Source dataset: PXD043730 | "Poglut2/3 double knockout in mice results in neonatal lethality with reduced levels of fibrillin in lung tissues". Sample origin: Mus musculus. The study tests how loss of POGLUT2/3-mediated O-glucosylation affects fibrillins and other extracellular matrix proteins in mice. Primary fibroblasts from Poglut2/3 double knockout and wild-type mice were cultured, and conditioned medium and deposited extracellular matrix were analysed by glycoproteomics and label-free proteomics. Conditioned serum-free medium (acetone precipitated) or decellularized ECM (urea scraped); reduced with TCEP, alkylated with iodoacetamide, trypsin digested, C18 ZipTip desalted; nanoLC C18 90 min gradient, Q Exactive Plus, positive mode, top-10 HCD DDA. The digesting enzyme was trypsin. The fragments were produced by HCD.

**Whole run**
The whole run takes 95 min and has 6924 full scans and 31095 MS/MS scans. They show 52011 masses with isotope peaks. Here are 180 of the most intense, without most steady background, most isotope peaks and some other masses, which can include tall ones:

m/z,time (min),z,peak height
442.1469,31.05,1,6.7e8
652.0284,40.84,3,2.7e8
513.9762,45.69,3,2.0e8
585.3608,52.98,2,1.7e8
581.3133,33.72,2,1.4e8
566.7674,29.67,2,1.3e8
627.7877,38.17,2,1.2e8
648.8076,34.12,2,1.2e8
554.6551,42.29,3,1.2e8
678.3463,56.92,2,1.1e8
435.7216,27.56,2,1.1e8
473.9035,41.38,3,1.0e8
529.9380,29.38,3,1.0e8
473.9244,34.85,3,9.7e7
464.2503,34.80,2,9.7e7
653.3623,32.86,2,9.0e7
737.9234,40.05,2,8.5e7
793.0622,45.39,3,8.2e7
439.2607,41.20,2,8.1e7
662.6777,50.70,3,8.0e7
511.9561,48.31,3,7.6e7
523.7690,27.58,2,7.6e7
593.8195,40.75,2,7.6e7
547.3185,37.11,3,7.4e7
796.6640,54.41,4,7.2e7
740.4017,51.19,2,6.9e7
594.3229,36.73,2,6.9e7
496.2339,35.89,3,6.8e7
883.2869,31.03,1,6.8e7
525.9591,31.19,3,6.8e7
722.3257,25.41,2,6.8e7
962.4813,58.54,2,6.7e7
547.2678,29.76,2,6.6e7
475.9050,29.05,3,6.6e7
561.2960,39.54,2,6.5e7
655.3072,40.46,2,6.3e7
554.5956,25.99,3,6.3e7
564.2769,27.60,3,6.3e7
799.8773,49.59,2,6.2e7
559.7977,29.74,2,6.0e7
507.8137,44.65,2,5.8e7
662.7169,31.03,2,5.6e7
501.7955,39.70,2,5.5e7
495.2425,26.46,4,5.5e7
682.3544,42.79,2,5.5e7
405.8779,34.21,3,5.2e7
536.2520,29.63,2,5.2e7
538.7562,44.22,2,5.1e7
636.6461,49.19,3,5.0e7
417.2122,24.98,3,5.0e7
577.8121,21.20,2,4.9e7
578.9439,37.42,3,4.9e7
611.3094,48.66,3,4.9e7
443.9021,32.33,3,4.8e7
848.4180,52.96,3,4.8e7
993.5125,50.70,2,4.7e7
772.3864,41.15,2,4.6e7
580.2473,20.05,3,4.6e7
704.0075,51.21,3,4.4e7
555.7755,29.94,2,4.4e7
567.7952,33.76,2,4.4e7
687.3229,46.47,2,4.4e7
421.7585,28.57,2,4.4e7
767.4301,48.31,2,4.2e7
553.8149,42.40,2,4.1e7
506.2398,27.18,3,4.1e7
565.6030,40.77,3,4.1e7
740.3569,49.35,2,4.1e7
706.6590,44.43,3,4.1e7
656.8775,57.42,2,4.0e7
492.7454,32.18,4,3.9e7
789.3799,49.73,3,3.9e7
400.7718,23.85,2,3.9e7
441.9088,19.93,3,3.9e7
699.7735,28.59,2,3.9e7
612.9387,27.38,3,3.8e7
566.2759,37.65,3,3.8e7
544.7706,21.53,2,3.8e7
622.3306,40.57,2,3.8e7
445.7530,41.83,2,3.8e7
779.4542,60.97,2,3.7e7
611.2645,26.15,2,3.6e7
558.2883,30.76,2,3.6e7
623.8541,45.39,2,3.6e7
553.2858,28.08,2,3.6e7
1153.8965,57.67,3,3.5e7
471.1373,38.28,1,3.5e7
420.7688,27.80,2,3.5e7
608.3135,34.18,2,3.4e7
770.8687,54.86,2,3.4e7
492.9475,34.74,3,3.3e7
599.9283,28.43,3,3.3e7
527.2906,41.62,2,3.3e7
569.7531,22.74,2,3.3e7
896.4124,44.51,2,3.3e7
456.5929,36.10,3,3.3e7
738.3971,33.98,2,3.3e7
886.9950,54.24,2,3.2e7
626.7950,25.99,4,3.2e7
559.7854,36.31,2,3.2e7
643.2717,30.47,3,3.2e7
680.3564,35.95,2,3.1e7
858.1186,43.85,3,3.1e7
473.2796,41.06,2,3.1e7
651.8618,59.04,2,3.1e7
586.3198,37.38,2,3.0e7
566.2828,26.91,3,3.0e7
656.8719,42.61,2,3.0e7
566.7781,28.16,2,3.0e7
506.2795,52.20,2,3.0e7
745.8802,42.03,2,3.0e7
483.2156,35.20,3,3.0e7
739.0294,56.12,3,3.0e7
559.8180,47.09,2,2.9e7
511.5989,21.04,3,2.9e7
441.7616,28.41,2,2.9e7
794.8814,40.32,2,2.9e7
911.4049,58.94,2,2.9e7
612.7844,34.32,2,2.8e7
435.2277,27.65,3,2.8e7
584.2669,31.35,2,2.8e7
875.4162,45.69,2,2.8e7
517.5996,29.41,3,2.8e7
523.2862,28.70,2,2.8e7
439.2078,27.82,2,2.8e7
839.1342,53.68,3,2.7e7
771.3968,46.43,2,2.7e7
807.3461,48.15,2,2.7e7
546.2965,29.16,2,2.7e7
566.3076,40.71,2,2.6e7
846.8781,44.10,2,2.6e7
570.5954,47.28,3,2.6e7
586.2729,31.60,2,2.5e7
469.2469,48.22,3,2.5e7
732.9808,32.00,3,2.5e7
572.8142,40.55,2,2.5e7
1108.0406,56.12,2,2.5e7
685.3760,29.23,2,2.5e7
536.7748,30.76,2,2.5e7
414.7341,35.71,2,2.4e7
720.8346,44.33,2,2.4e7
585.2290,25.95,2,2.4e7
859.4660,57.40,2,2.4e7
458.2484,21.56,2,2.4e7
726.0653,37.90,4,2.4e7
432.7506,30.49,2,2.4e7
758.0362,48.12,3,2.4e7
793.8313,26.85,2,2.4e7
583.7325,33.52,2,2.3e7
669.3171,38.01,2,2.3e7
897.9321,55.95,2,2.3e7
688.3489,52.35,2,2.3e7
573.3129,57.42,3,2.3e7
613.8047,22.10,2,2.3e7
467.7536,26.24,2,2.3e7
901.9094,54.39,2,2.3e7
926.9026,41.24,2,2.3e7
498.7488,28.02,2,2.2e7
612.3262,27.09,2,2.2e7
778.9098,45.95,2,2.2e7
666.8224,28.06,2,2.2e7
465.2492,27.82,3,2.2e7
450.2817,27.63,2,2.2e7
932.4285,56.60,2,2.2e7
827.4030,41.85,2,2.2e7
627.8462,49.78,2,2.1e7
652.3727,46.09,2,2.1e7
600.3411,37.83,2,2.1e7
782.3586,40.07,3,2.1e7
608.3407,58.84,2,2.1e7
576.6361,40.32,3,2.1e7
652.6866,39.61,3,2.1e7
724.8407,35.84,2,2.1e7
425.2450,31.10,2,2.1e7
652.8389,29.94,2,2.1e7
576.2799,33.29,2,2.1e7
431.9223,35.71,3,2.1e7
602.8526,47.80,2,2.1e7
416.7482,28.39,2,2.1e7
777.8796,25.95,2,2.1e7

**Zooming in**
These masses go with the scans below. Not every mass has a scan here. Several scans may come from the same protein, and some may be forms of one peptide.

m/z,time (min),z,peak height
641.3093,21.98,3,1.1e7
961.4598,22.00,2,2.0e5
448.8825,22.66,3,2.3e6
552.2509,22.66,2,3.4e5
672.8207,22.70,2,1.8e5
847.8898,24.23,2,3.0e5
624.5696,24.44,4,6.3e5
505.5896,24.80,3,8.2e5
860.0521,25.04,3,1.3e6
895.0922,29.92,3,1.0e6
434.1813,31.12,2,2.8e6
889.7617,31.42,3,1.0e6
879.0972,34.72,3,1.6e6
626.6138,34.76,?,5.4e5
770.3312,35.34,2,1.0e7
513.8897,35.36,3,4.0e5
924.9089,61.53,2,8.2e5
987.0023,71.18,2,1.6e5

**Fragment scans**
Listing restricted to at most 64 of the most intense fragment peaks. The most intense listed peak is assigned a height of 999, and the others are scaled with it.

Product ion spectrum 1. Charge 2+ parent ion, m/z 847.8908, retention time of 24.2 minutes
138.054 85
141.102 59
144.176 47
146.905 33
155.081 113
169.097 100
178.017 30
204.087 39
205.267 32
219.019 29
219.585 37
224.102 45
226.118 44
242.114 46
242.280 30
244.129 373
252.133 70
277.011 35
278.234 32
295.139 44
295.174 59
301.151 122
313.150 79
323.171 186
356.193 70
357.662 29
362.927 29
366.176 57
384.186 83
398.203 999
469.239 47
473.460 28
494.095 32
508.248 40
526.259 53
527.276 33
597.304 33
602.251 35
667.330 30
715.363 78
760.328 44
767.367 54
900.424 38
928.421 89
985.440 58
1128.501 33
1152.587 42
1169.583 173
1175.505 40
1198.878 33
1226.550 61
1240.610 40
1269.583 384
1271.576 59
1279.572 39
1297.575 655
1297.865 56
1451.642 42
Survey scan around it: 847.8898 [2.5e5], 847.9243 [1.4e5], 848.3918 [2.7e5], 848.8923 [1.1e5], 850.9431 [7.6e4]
Match: SGDRGETGPAGPSGAPGPAG (very high)
Protein: Collagen alpha-1(III) chain (Col3a1, P08121)
Matched peaks:
internal PA-CO: 141.102
internal GP: 155.081
internal PA: 169.097
internal GPS-H2O: 224.102
y3-H2O: 226.118
internal GPS: 242.114
y3: 244.129
internal PGP: 252.133
y4: 301.151
internal AGPS: 313.150
internal PAGP: 323.171
y5: 398.203
y6: 469.239
y7: 526.259
b6: 602.251
b8: 760.328
y10: 767.367
b10: 928.421
b11: 985.440
b14: 1226.550
a15: 1269.583
y16: 1279.572
b15: 1297.575
b17: 1451.642

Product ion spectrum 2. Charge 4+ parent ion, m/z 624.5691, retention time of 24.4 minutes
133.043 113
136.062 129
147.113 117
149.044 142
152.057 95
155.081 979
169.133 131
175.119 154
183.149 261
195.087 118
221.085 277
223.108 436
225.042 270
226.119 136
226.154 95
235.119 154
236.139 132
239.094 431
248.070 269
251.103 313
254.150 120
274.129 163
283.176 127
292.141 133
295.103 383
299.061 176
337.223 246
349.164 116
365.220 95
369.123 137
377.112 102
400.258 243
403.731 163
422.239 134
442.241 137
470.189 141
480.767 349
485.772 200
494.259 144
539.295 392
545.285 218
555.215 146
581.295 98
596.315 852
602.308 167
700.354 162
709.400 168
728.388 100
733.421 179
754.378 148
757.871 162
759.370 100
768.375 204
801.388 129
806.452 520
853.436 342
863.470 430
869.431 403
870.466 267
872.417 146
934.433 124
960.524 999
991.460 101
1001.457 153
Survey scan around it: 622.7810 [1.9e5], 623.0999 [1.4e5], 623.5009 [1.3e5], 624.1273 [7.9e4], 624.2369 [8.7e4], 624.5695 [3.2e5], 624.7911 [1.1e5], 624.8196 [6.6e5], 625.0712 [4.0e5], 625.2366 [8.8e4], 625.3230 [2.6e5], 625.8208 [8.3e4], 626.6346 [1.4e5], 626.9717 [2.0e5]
Match: GPVGPHGPPGKDGTSGHPGPIGPP(+15.99)GPR (moderate)
Protein: Collagen alpha-1(III) chain (Col3a1, P08121), if the peptide is right
Matched peaks:
b2: 155.081
y1: 175.119
internal HG: 195.087
a3: 226.154
internal PH: 235.119
b3-H2O: 236.139
b3: 254.150
internal PGK: 283.176
internal GPH: 292.141
internal GPHG: 349.164
internal PGPI: 365.220
y8(2+): 403.731
internal PGPIG: 422.239
y4: 442.241
y10(2+): 480.767
y5: 539.295
b6: 545.285
y6: 596.315
b7: 602.308
y15(2+): 700.354
y7: 709.400
y16(2+): 757.871
b17-H2O(2+): 759.370
b17(2+): 768.375
y8: 806.452
b10: 853.436
y9: 863.470
y10: 960.524

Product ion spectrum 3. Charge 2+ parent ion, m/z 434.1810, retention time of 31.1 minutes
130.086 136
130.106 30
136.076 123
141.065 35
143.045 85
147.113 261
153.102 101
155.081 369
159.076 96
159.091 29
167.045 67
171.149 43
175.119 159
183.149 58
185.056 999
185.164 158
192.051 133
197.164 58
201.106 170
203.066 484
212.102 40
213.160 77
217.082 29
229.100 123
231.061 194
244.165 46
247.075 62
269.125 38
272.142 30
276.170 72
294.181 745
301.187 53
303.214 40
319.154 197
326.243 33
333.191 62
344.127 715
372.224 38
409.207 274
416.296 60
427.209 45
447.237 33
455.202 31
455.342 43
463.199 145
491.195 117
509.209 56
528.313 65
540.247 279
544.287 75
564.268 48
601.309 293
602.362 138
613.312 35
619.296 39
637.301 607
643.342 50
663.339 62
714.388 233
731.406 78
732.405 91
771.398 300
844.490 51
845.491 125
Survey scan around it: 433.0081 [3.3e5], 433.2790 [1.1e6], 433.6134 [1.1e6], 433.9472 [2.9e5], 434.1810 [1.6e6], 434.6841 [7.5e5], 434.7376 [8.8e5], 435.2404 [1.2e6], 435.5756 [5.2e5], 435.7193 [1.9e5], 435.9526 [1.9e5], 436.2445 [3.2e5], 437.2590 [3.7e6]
Match: DDPMDFK (very high)
Protein: Collagen alpha-1(III) chain (Col3a1, P08121)
Matched peaks:
y1-NH3: 130.086
y1: 147.113
a2: 203.066
b2: 231.061
y2-H2O: 276.170
y2: 294.181
y5(2+): 319.154
internal DPM: 344.127
y3: 409.207
internal PMDF: 491.195
y4: 540.247
y5-H2O: 619.296
y5: 637.301

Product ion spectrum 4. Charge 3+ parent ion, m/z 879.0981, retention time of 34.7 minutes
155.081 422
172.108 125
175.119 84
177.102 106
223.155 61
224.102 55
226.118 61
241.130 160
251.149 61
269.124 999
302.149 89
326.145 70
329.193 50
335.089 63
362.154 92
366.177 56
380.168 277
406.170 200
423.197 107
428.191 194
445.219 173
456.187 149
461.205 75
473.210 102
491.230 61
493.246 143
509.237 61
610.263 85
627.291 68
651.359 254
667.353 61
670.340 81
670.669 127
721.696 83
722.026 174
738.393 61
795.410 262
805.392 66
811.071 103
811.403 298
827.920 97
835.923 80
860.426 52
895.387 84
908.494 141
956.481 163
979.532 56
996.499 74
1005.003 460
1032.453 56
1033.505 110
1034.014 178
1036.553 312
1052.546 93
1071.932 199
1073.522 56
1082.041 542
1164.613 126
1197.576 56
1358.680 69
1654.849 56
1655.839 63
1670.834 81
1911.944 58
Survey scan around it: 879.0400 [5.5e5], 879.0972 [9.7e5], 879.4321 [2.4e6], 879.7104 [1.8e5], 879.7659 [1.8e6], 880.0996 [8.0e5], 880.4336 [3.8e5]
Match: GFPGNPGPPGSP(+15.99)GAAGHQGAIGSPGPAGPR (low); or GFPGNPGPP(+15.99)GSPGAAGHQGAIGSPGPAGPR (very low)
Protein: Collagen alpha-1(III) chain (Col3a1, P08121), if the peptide is right
Matched peaks (top candidate):
internal PG: 155.081
y1: 175.119
a2: 177.102
internal GPA: 226.118
internal PGN: 269.124
b3: 302.149
internal GNPG: 326.145
y3: 329.193
internal PGNP: 366.177
internal GHQG: 380.168
internal PGNPG: 423.197
a5: 445.219
b5-NH3: 456.187
b5: 473.210
internal PPGSP(+15.99)G: 509.237
b7-NH3: 610.263
b7: 627.291
y7: 651.359
y8: 738.393
y9: 795.410
y28(3+): 811.071
y19(2+): 835.923
y10: 908.494
y22(2+): 956.481
y11: 979.532
y23(2+): 1005.003
y24(2+): 1033.505
y24(2+) M+1: 1034.014
y12: 1036.553
y25-NH3(2+): 1073.522
y25(2+): 1082.041
y13: 1164.613
y15: 1358.680
y19: 1670.834
y22: 1911.944

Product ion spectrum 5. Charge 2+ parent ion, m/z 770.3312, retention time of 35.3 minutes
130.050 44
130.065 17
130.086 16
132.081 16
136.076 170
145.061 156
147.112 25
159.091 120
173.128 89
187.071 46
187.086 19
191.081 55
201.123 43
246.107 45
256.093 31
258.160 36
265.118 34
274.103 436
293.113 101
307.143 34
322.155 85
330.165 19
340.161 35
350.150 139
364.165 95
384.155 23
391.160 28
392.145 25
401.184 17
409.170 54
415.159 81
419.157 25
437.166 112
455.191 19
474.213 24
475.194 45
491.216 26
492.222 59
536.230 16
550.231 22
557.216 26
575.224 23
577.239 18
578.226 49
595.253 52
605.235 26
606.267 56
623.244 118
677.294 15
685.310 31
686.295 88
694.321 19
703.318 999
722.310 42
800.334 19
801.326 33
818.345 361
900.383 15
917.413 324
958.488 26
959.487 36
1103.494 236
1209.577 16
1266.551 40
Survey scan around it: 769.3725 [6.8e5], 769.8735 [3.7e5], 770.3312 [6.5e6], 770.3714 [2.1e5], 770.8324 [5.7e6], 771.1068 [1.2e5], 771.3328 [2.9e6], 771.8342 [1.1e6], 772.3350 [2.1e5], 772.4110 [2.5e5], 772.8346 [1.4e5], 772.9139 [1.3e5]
Match: SGEYWVDPNQGC(+57.02)K (very high)
Protein: Collagen alpha-1(III) chain (Col3a1, P08121)
Matched peaks:
y1-NH3: 130.086
immonium Y: 136.076
b2: 145.061
y1: 147.112
immonium W: 159.091
internal GE: 187.071
a3: 246.107
b3-H2O: 256.093
internal EY-CO: 265.118
b3: 274.103
internal EY: 293.113
y2: 307.143
internal YW-CO: 322.155
internal PNQ: 340.161
internal YW: 350.150
y3: 364.165
internal WVD: 401.184
a4: 409.170
b4-H2O: 419.157
b4: 437.166
internal DPNQ: 455.191
y4-H2O: 474.213
y4-NH3: 475.194
y4: 492.222
internal PNQGC(+57.02): 557.216
a5: 595.253
b5-H2O: 605.235
y5: 606.267
b5: 623.244
y6-NH3: 686.295
a6: 694.321
y6: 703.318
b6: 722.310
y7-H2O: 800.334
y7-NH3: 801.326
y7: 818.345
y8-NH3: 900.383
y8: 917.413
y9: 1103.494
y10: 1266.551

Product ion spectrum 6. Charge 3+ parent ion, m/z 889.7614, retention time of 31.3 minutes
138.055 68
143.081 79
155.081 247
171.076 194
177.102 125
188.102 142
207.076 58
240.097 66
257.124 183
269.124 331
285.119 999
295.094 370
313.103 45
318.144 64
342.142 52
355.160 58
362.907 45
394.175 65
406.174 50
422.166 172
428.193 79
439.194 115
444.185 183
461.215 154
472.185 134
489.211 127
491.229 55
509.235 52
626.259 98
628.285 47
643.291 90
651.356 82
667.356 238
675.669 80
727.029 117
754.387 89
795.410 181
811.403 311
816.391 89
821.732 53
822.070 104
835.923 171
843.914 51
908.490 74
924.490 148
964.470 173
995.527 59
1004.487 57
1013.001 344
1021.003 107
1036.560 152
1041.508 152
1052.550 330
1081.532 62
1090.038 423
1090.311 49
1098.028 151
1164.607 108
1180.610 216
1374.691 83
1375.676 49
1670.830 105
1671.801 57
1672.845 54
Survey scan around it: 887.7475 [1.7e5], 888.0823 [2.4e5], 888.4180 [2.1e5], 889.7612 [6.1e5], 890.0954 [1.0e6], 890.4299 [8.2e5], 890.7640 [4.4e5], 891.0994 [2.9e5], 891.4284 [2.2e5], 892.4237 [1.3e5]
Match: GFP(+15.99)GNPGPP(+15.99)GSPGAAGHQGAIGSP(+15.99)GPAGPR (very low)
Protein: Collagen alpha-1(III) chain (Col3a1, P08121), if the peptide is right
Matched peaks:
a2: 177.102
internal QGA: 257.124
internal GNP: 269.124
internal P(+15.99)GN: 285.119
b3: 318.144
internal PP(+15.99)GS: 355.160
internal P(+15.99)GNPG: 439.194
a5: 461.215
b5-NH3: 472.185
b5: 489.211
internal PGPP(+15.99)GS: 509.235
b7-NH3: 626.259
b7: 643.291
y7: 667.356
y8: 754.387
y9: 811.403
y28(3+): 821.732
y28(3+) M+1: 822.070
y19(2+): 835.923
y10: 924.490
y22(2+): 964.470
y11: 995.527
y23-NH3(2+): 1004.487
y23(2+): 1013.001
y24(2+): 1041.508
y12: 1052.550
y25-NH3(2+): 1081.532
y25(2+): 1090.038
y13: 1180.610
y15: 1374.691
y19: 1670.830

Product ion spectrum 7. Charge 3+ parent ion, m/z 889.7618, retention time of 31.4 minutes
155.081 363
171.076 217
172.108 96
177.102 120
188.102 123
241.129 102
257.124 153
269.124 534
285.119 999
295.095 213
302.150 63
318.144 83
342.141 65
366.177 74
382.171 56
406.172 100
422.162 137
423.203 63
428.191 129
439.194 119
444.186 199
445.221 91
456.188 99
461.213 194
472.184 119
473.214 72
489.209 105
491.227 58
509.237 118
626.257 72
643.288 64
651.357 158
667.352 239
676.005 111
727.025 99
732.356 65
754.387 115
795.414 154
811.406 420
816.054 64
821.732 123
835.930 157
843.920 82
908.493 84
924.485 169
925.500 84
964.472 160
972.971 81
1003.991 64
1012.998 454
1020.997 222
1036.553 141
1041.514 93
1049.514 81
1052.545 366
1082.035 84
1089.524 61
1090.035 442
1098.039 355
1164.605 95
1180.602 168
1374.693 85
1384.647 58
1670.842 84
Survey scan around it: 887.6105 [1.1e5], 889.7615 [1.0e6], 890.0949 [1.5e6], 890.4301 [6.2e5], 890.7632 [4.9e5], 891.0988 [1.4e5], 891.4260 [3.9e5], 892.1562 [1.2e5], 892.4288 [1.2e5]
Match: GFP(+15.99)GNPGPP(+15.99)GSPGAAGHQGAIGSP(+15.99)GPAGPR (very low); or GFPGNP(+15.99)GPP(+15.99)GSPGAAGHQGAIGSP(+15.99)GPAGPR (very low); or GFP(+15.99)GNPGPPGSP(+15.99)GAAGHQGAIGSP(+15.99)GPAGPR (very low)
Protein: Collagen alpha-1(III) chain (Col3a1, P08121), if the peptide is right
Matched peaks (top candidate):
a2: 177.102
internal QGA: 257.124
internal GNP: 269.124
internal P(+15.99)GN: 285.119
b3: 318.144
internal NPGP: 366.177
internal P(+15.99)GNP: 382.171
internal P(+15.99)GNPG: 439.194
a5: 461.213
b5-NH3: 472.184
b5: 489.209
internal PGPP(+15.99)GS: 509.237
b7-NH3: 626.257
b7: 643.288
y7: 667.352
y8: 754.387
y9: 811.406
y28(3+): 821.732
y19(2+): 835.930
y10: 924.485
y22(2+): 964.472
y23-H2O(2+): 1003.991
y23(2+): 1012.998
y24(2+): 1041.514
y12: 1052.545
y25(2+): 1090.035
y13: 1180.602
y15: 1374.693
y19: 1670.842

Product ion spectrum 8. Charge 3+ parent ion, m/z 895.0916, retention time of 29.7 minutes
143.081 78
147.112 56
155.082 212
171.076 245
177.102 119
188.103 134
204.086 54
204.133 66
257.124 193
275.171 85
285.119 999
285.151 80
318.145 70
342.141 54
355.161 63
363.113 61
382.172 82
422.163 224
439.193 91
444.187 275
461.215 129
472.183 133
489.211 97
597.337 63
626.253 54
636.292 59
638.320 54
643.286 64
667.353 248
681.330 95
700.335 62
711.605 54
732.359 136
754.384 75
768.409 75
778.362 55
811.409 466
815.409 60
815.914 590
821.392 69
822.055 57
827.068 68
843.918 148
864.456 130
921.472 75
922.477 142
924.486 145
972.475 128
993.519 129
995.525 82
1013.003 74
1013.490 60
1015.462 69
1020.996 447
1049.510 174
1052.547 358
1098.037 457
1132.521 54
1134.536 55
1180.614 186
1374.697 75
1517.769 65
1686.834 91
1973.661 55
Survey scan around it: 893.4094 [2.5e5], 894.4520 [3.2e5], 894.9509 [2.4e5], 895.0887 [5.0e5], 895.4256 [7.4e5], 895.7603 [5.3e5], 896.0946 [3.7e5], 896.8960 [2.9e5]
Match: GFP(+15.99)GNPGPP(+15.99)GSP(+15.99)GAAGHQGAIGSP(+15.99)GPAGPR (moderate)
Protein: Collagen alpha-1(III) chain (Col3a1, P08121), if the peptide is right
Matched peaks:
a2: 177.102
internal QGA: 257.124
internal P(+15.99)GN: 285.119
b3: 318.145
internal PP(+15.99)GS: 355.161
internal P(+15.99)GNP: 382.172
internal P(+15.99)GNPG: 439.193
a5: 461.215
b5-NH3: 472.183
b5: 489.211
b7-NH3: 626.253
b7: 643.286
y7: 667.353
y8: 754.384
y9: 811.409
y28(3+): 827.068
y19(2+): 843.918
y10: 924.486
y22(2+): 972.475
y11: 995.525
y23(2+): 1020.996
y24(2+): 1049.510
y12: 1052.547
y25(2+): 1098.037
y13: 1180.614
y15: 1374.697
y19: 1686.834

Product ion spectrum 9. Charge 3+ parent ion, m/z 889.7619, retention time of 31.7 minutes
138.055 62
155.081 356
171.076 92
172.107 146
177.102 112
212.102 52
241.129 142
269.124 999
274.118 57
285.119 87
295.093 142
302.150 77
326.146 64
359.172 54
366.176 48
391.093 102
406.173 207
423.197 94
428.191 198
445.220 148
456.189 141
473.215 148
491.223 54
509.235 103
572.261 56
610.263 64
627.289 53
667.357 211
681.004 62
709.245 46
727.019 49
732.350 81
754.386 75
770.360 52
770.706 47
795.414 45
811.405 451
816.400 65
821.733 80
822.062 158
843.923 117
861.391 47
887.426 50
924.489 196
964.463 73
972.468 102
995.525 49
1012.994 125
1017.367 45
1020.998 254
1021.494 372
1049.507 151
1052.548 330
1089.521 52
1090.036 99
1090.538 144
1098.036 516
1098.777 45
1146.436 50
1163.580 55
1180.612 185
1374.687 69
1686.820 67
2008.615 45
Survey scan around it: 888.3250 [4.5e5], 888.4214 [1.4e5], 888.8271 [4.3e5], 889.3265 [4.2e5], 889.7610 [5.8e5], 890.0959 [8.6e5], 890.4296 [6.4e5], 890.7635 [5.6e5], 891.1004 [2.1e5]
Match: GFPGNPGPP(+15.99)GSP(+15.99)GAAGHQGAIGSP(+15.99)GPAGPR (moderate)
Protein: Collagen alpha-1(III) chain (Col3a1, P08121), if the peptide is right
Matched peaks:
internal PG: 155.081
internal P(+15.99)G: 171.076
a2: 177.102
internal NP: 212.102
internal PGN: 269.124
b3: 302.150
internal GNPG: 326.146
b4: 359.172
internal PGNP: 366.176
internal PGNPG: 423.197
a5: 445.220
b5-NH3: 456.189
b5: 473.215
internal PGPP(+15.99)GS: 509.235
b7-NH3: 610.263
b7: 627.289
y7: 667.357
y8: 754.386
y9: 811.405
y28(3+): 821.733
y28(3+) M+1: 822.062
y19(2+): 843.923
y20(2+): 887.426
y10: 924.489
y22(2+): 972.468
y11: 995.525
y23(2+): 1020.998
y23(2+) M+1: 1021.494
y24(2+): 1049.507
y12: 1052.548
y25-NH3(2+): 1089.521
y25(2+): 1098.036
y13-NH3: 1163.580
y13: 1180.612
y15: 1374.687
y19: 1686.820

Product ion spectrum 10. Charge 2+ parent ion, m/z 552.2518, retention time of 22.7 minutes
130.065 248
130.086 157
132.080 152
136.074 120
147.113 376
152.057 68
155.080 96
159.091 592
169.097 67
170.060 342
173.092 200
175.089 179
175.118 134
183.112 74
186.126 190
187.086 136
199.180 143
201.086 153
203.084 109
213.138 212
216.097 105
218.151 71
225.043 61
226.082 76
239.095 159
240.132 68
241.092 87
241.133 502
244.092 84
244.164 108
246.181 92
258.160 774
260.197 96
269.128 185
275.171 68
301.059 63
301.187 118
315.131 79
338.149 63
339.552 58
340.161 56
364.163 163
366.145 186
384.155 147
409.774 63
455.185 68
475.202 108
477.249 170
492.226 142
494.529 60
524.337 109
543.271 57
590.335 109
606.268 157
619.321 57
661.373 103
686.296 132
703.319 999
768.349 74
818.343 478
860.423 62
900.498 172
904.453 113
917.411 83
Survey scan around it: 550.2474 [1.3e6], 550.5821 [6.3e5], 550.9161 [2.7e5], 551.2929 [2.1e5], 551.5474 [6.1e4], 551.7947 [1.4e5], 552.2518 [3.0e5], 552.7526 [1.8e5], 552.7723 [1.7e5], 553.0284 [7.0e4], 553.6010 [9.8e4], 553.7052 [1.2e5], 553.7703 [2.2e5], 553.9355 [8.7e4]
Relative to scan 5, this peptide measures about 436.16 Da lighter. The peaks in common include scan 5's y1, y3, y4, y5, y6, y7 and y8.
Match: WVDPNQGC(+57.02)K (very high)
Protein: Collagen alpha-1(III) chain (Col3a1, P08121)
Matched peaks:
y1-NH3: 130.086
y1: 147.113
immonium W: 159.091
a2: 258.160
internal PNQ: 340.161
y3: 364.163
internal DPNQ: 455.185
y4-NH3: 475.202
y4: 492.226
y5: 606.268
y6-NH3: 686.296
y6: 703.319
y7: 818.343
y8: 917.411

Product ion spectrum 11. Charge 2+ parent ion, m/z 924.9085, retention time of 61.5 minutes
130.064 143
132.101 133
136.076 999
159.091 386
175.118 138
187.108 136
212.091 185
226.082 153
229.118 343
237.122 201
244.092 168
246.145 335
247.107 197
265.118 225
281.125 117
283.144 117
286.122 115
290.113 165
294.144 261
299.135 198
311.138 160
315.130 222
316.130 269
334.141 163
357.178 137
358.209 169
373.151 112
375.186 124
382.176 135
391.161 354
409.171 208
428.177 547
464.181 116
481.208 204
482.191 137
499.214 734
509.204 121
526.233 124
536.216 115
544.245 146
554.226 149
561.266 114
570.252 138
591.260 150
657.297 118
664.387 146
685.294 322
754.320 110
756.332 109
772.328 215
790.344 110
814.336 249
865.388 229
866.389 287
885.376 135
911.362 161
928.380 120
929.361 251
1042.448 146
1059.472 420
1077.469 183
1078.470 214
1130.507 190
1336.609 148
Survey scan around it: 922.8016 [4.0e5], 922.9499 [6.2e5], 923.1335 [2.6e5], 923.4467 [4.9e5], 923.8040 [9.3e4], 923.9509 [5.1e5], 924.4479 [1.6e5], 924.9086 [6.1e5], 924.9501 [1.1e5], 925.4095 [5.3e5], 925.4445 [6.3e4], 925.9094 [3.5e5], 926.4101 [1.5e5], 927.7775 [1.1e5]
Match: GSYTYFAPSNEAWENL (high)
Protein: Periostin (Postn, Q62009)
Matched peaks:
y1: 132.101
immonium Y: 136.076
immonium W: 159.091
y2-NH3: 229.118
y2: 246.145
internal PSN-H2O: 281.125
b3-H2O: 290.113
internal PSN: 299.135
internal NEA: 315.130
y3-H2O: 357.178
y3: 375.186
internal YFA: 382.176
b4-H2O: 391.161
b4: 409.171
internal PSNE: 428.177
internal PSNEA: 499.214
y4-NH3: 544.245
b5-H2O: 554.226
y4: 561.266
internal PSNEAW: 685.294
b7-H2O: 772.328
b7: 790.344
y9-NH3: 1042.448
y9: 1059.472
y10: 1130.507

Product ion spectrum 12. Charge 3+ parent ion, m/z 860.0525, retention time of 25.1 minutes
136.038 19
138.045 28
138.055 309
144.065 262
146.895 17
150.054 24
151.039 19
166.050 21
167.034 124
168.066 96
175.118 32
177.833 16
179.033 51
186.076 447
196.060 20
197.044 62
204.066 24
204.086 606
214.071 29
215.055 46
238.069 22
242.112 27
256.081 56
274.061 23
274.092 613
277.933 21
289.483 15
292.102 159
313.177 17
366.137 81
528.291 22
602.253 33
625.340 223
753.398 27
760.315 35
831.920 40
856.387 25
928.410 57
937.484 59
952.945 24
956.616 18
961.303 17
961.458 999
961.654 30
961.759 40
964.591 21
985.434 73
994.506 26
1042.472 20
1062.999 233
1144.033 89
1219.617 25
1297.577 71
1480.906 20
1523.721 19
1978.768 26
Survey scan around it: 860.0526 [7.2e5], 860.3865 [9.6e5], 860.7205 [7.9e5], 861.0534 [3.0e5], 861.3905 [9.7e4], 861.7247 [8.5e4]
Match: SGDRGETGPAGPSGAPGPAGAR with O-linked sugar of composition HexNAc1Hex1NeuAc1 (+656.228 Da); the site is not settled (high)
Protein: Collagen alpha-1(III) chain (Col3a1, P08121)
Matched peaks:
ox HexNAc fragment: 138.055
ox HexNAc fragment: 144.065
ox HexNAc-2H2O: 168.066
y1: 175.118
ox HexNAc-H2O: 186.076
ox HexNAc: 204.086
internal GPS: 242.112
ox NeuAc-H2O: 274.092
ox NeuAc: 292.102
y7(2+): 313.177
ox HexHexNAc: 366.137
y6: 528.291
b6: 602.253
y7: 625.340
y9: 753.398
b8: 760.315
y19(2+): 831.920
b10: 928.410
y11: 937.484
Y0(2+): 961.458
b11: 985.434
y12: 994.506
Y1(2+): 1062.999
y15: 1219.617
b15: 1297.577

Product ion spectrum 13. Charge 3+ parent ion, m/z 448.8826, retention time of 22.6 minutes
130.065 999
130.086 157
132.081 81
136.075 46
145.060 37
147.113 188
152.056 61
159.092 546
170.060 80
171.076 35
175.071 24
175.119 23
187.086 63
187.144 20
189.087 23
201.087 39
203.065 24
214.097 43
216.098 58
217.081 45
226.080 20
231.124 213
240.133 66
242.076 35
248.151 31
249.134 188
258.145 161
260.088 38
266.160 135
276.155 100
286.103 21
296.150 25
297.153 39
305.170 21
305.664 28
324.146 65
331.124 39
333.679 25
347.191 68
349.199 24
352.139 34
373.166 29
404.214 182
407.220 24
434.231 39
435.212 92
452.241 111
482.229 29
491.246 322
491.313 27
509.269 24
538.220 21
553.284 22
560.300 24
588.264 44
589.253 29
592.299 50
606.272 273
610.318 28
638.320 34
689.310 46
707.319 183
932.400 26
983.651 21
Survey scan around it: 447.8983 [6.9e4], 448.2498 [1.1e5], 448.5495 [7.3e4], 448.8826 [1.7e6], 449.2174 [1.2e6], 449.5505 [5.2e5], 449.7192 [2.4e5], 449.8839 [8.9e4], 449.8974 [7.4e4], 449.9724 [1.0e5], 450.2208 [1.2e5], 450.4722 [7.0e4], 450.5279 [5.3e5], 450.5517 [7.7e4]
Match: KHWWTDSGAEK (very high)
Protein: Collagen alpha-1(III) chain (Col3a1, P08121)
Matched peaks:
y1-NH3: 130.086
internal SG: 145.060
y1: 147.113
immonium W: 159.092
internal DS-CO: 175.071
internal TD-CO: 189.087
internal AE: 201.087
internal DS: 203.065
internal SGA: 216.098
internal TD: 217.081
internal DSG-H2O: 242.076
b2-H2O: 248.151
b2-NH3: 249.134
y2-H2O: 258.145
internal DSG: 260.088
b2: 266.160
y2: 276.155
internal HW-CO: 296.150
internal HW: 324.146
internal DSGA: 331.124
y3: 347.191
internal WW: 373.166
y4: 404.214
b3-H2O: 434.231
b3-NH3: 435.212
b3: 452.241
y5: 491.246
y6-H2O: 588.264
y6: 606.272
b4: 638.320
y7-H2O: 689.310
y7: 707.319

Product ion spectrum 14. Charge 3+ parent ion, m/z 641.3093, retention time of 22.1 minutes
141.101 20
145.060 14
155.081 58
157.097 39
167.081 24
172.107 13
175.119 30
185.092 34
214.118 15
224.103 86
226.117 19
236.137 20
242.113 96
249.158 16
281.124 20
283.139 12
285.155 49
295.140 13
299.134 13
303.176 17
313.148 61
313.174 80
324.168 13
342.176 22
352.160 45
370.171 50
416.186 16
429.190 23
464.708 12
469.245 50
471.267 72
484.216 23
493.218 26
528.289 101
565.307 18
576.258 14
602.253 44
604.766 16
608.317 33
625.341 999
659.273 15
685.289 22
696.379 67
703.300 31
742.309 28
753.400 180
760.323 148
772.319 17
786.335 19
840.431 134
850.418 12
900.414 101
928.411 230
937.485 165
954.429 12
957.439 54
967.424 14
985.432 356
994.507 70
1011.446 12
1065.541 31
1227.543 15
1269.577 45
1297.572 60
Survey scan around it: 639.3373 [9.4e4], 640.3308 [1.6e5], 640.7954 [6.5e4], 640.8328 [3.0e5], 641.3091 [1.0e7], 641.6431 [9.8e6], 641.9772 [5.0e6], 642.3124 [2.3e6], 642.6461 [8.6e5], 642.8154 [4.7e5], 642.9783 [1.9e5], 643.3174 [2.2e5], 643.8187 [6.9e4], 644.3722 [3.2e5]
Compared with scan 1, this peptide measures about 227.14 Da heavier. Recurring here: scan 1's b6, b8, b10, b11 and b15. Moved by the same mass: scan 1's y3 to 471.267 (y5 here), y4 to 528.289 (y6 here), y5 to 625.341 (y7 here), y6 to 696.379 (y8 here), y7 to 753.400 (y9 here).
Match: SGDRGETGPAGPSGAPGPAGAR (very high)
Protein: Collagen alpha-1(III) chain (Col3a1, P08121)
Matched peaks:
b2: 145.060
internal GP: 155.081
internal PS-CO: 157.097
internal PS-H2O: 167.081
y1: 175.119
internal PS: 185.092
internal GPS-H2O: 224.103
internal GPA: 226.117
y5(2+): 236.137
internal GPS: 242.113
internal GPAG: 283.139
internal GPSG: 299.134
y3: 303.176
internal AGPS: 313.148
y7(2+): 313.174
b4: 416.186
b9(2+): 429.190
b10(2+): 464.708
y11(2+): 469.245
y5: 471.267
b11-H2O(2+): 484.216
b11(2+): 493.218
y6: 528.289
b13-H2O(2+): 576.258
b6: 602.253
b14-H2O(2+): 604.766
y7-NH3: 608.317
y7: 625.341
b7-H2O: 685.289
y8: 696.379
b7: 703.300
b8-H2O: 742.309
y9: 753.400
b8: 760.323
y10: 840.431
a10: 900.414
b10: 928.411
y11: 937.485
a11: 957.439
b11-H2O: 967.424
b11: 985.432
y12: 994.507
y13: 1065.541
a15: 1269.577
b15: 1297.572

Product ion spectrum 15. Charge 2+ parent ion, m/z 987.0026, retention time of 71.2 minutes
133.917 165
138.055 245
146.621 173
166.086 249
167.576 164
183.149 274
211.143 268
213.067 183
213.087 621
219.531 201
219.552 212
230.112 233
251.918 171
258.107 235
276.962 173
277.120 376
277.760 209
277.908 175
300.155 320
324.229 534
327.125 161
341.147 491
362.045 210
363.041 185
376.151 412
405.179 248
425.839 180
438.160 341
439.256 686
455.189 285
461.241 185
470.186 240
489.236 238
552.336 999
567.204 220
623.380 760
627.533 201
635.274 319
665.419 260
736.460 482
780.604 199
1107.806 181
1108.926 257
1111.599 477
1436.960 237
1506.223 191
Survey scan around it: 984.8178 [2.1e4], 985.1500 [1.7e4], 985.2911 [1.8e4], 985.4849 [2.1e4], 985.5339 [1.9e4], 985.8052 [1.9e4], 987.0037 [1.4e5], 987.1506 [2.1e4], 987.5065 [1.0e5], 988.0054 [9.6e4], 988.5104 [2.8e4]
Match: LPIIDIAPYDIGGPDQEF (high)
Protein: Collagen alpha-1(III) chain (Col3a1, P08121)
Matched peaks:
y1: 166.086
a2: 183.149
b2: 211.143
y2-H2O: 277.120
internal DIA: 300.155
b3: 324.229
internal PDQ: 341.147
internal PYD: 376.151
y3-H2O: 405.179
internal PIID: 439.256
internal PDQE: 470.186
internal PYDI: 489.236
b5: 552.336
y5: 635.274
b6: 665.419
b7: 736.460
b10: 1111.599

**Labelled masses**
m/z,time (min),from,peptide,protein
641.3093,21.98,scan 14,SGDRGETGPAGPSGAPGPAGAR,Col3a1
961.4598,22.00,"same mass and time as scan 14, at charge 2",SGDRGETGPAGPSGAPGPAGAR,Col3a1
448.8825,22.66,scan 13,KHWWTDSGAEK,Col3a1
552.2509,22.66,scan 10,WVDPNQGC(+57.02)K,Col3a1
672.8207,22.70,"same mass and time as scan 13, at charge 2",KHWWTDSGAEK,Col3a1
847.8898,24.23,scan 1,SGDRGETGPAGPSGAPGPAG,Col3a1
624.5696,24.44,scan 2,GPVGPHGPPGKDGTSGHPGPIGPP(+15.99)GPR (uncertain),"Col3a1, if the peptide is right"
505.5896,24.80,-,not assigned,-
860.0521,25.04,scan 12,"SGDRGETGPAGPSGAPGPAGAR, carrying O-linked sugar of composition HexNAc1Hex1NeuAc1 (+656.228 Da) at an undetermined site",Col3a1
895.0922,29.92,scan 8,GFP(+15.99)GNPGPP(+15.99)GSP(+15.99)GAAGHQGAIGSP(+15.99)GPAGPR (uncertain),"Col3a1, if the peptide is right"
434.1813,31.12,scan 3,DDPMDFK,Col3a1
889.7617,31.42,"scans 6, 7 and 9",GFPGNPGPP(+15.99)GSP(+15.99)GAAGHQGAIGSP(+15.99)GPAGPR (uncertain),"Col3a1, if the peptide is right"
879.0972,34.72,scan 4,GFPGNPGPPGSP(+15.99)GAAGHQGAIGSPGPAGPR (only a guess),"Col3a1, if the peptide is right"
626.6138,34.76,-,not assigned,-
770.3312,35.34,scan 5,SGEYWVDPNQGC(+57.02)K,Col3a1
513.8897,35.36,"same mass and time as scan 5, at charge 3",SGEYWVDPNQGC(+57.02)K,Col3a1
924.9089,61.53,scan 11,GSYTYFAPSNEAWENL,Postn
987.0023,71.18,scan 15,LPIIDIAPYDIGGPDQEF,Col3a1

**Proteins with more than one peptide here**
- Scans 1, 3, 5, 10, 12, 13, 14 and 15: 7 peptides of Collagen alpha-1(III) chain (Col3a1, P08121). These scans cover residues 1060-1081, 1220-1226, 1272-1284, 1311-1321 and 1437-1454 of its 1464 residues. Scans 2, 4, 6, 7, 8 and 9 may belong here too.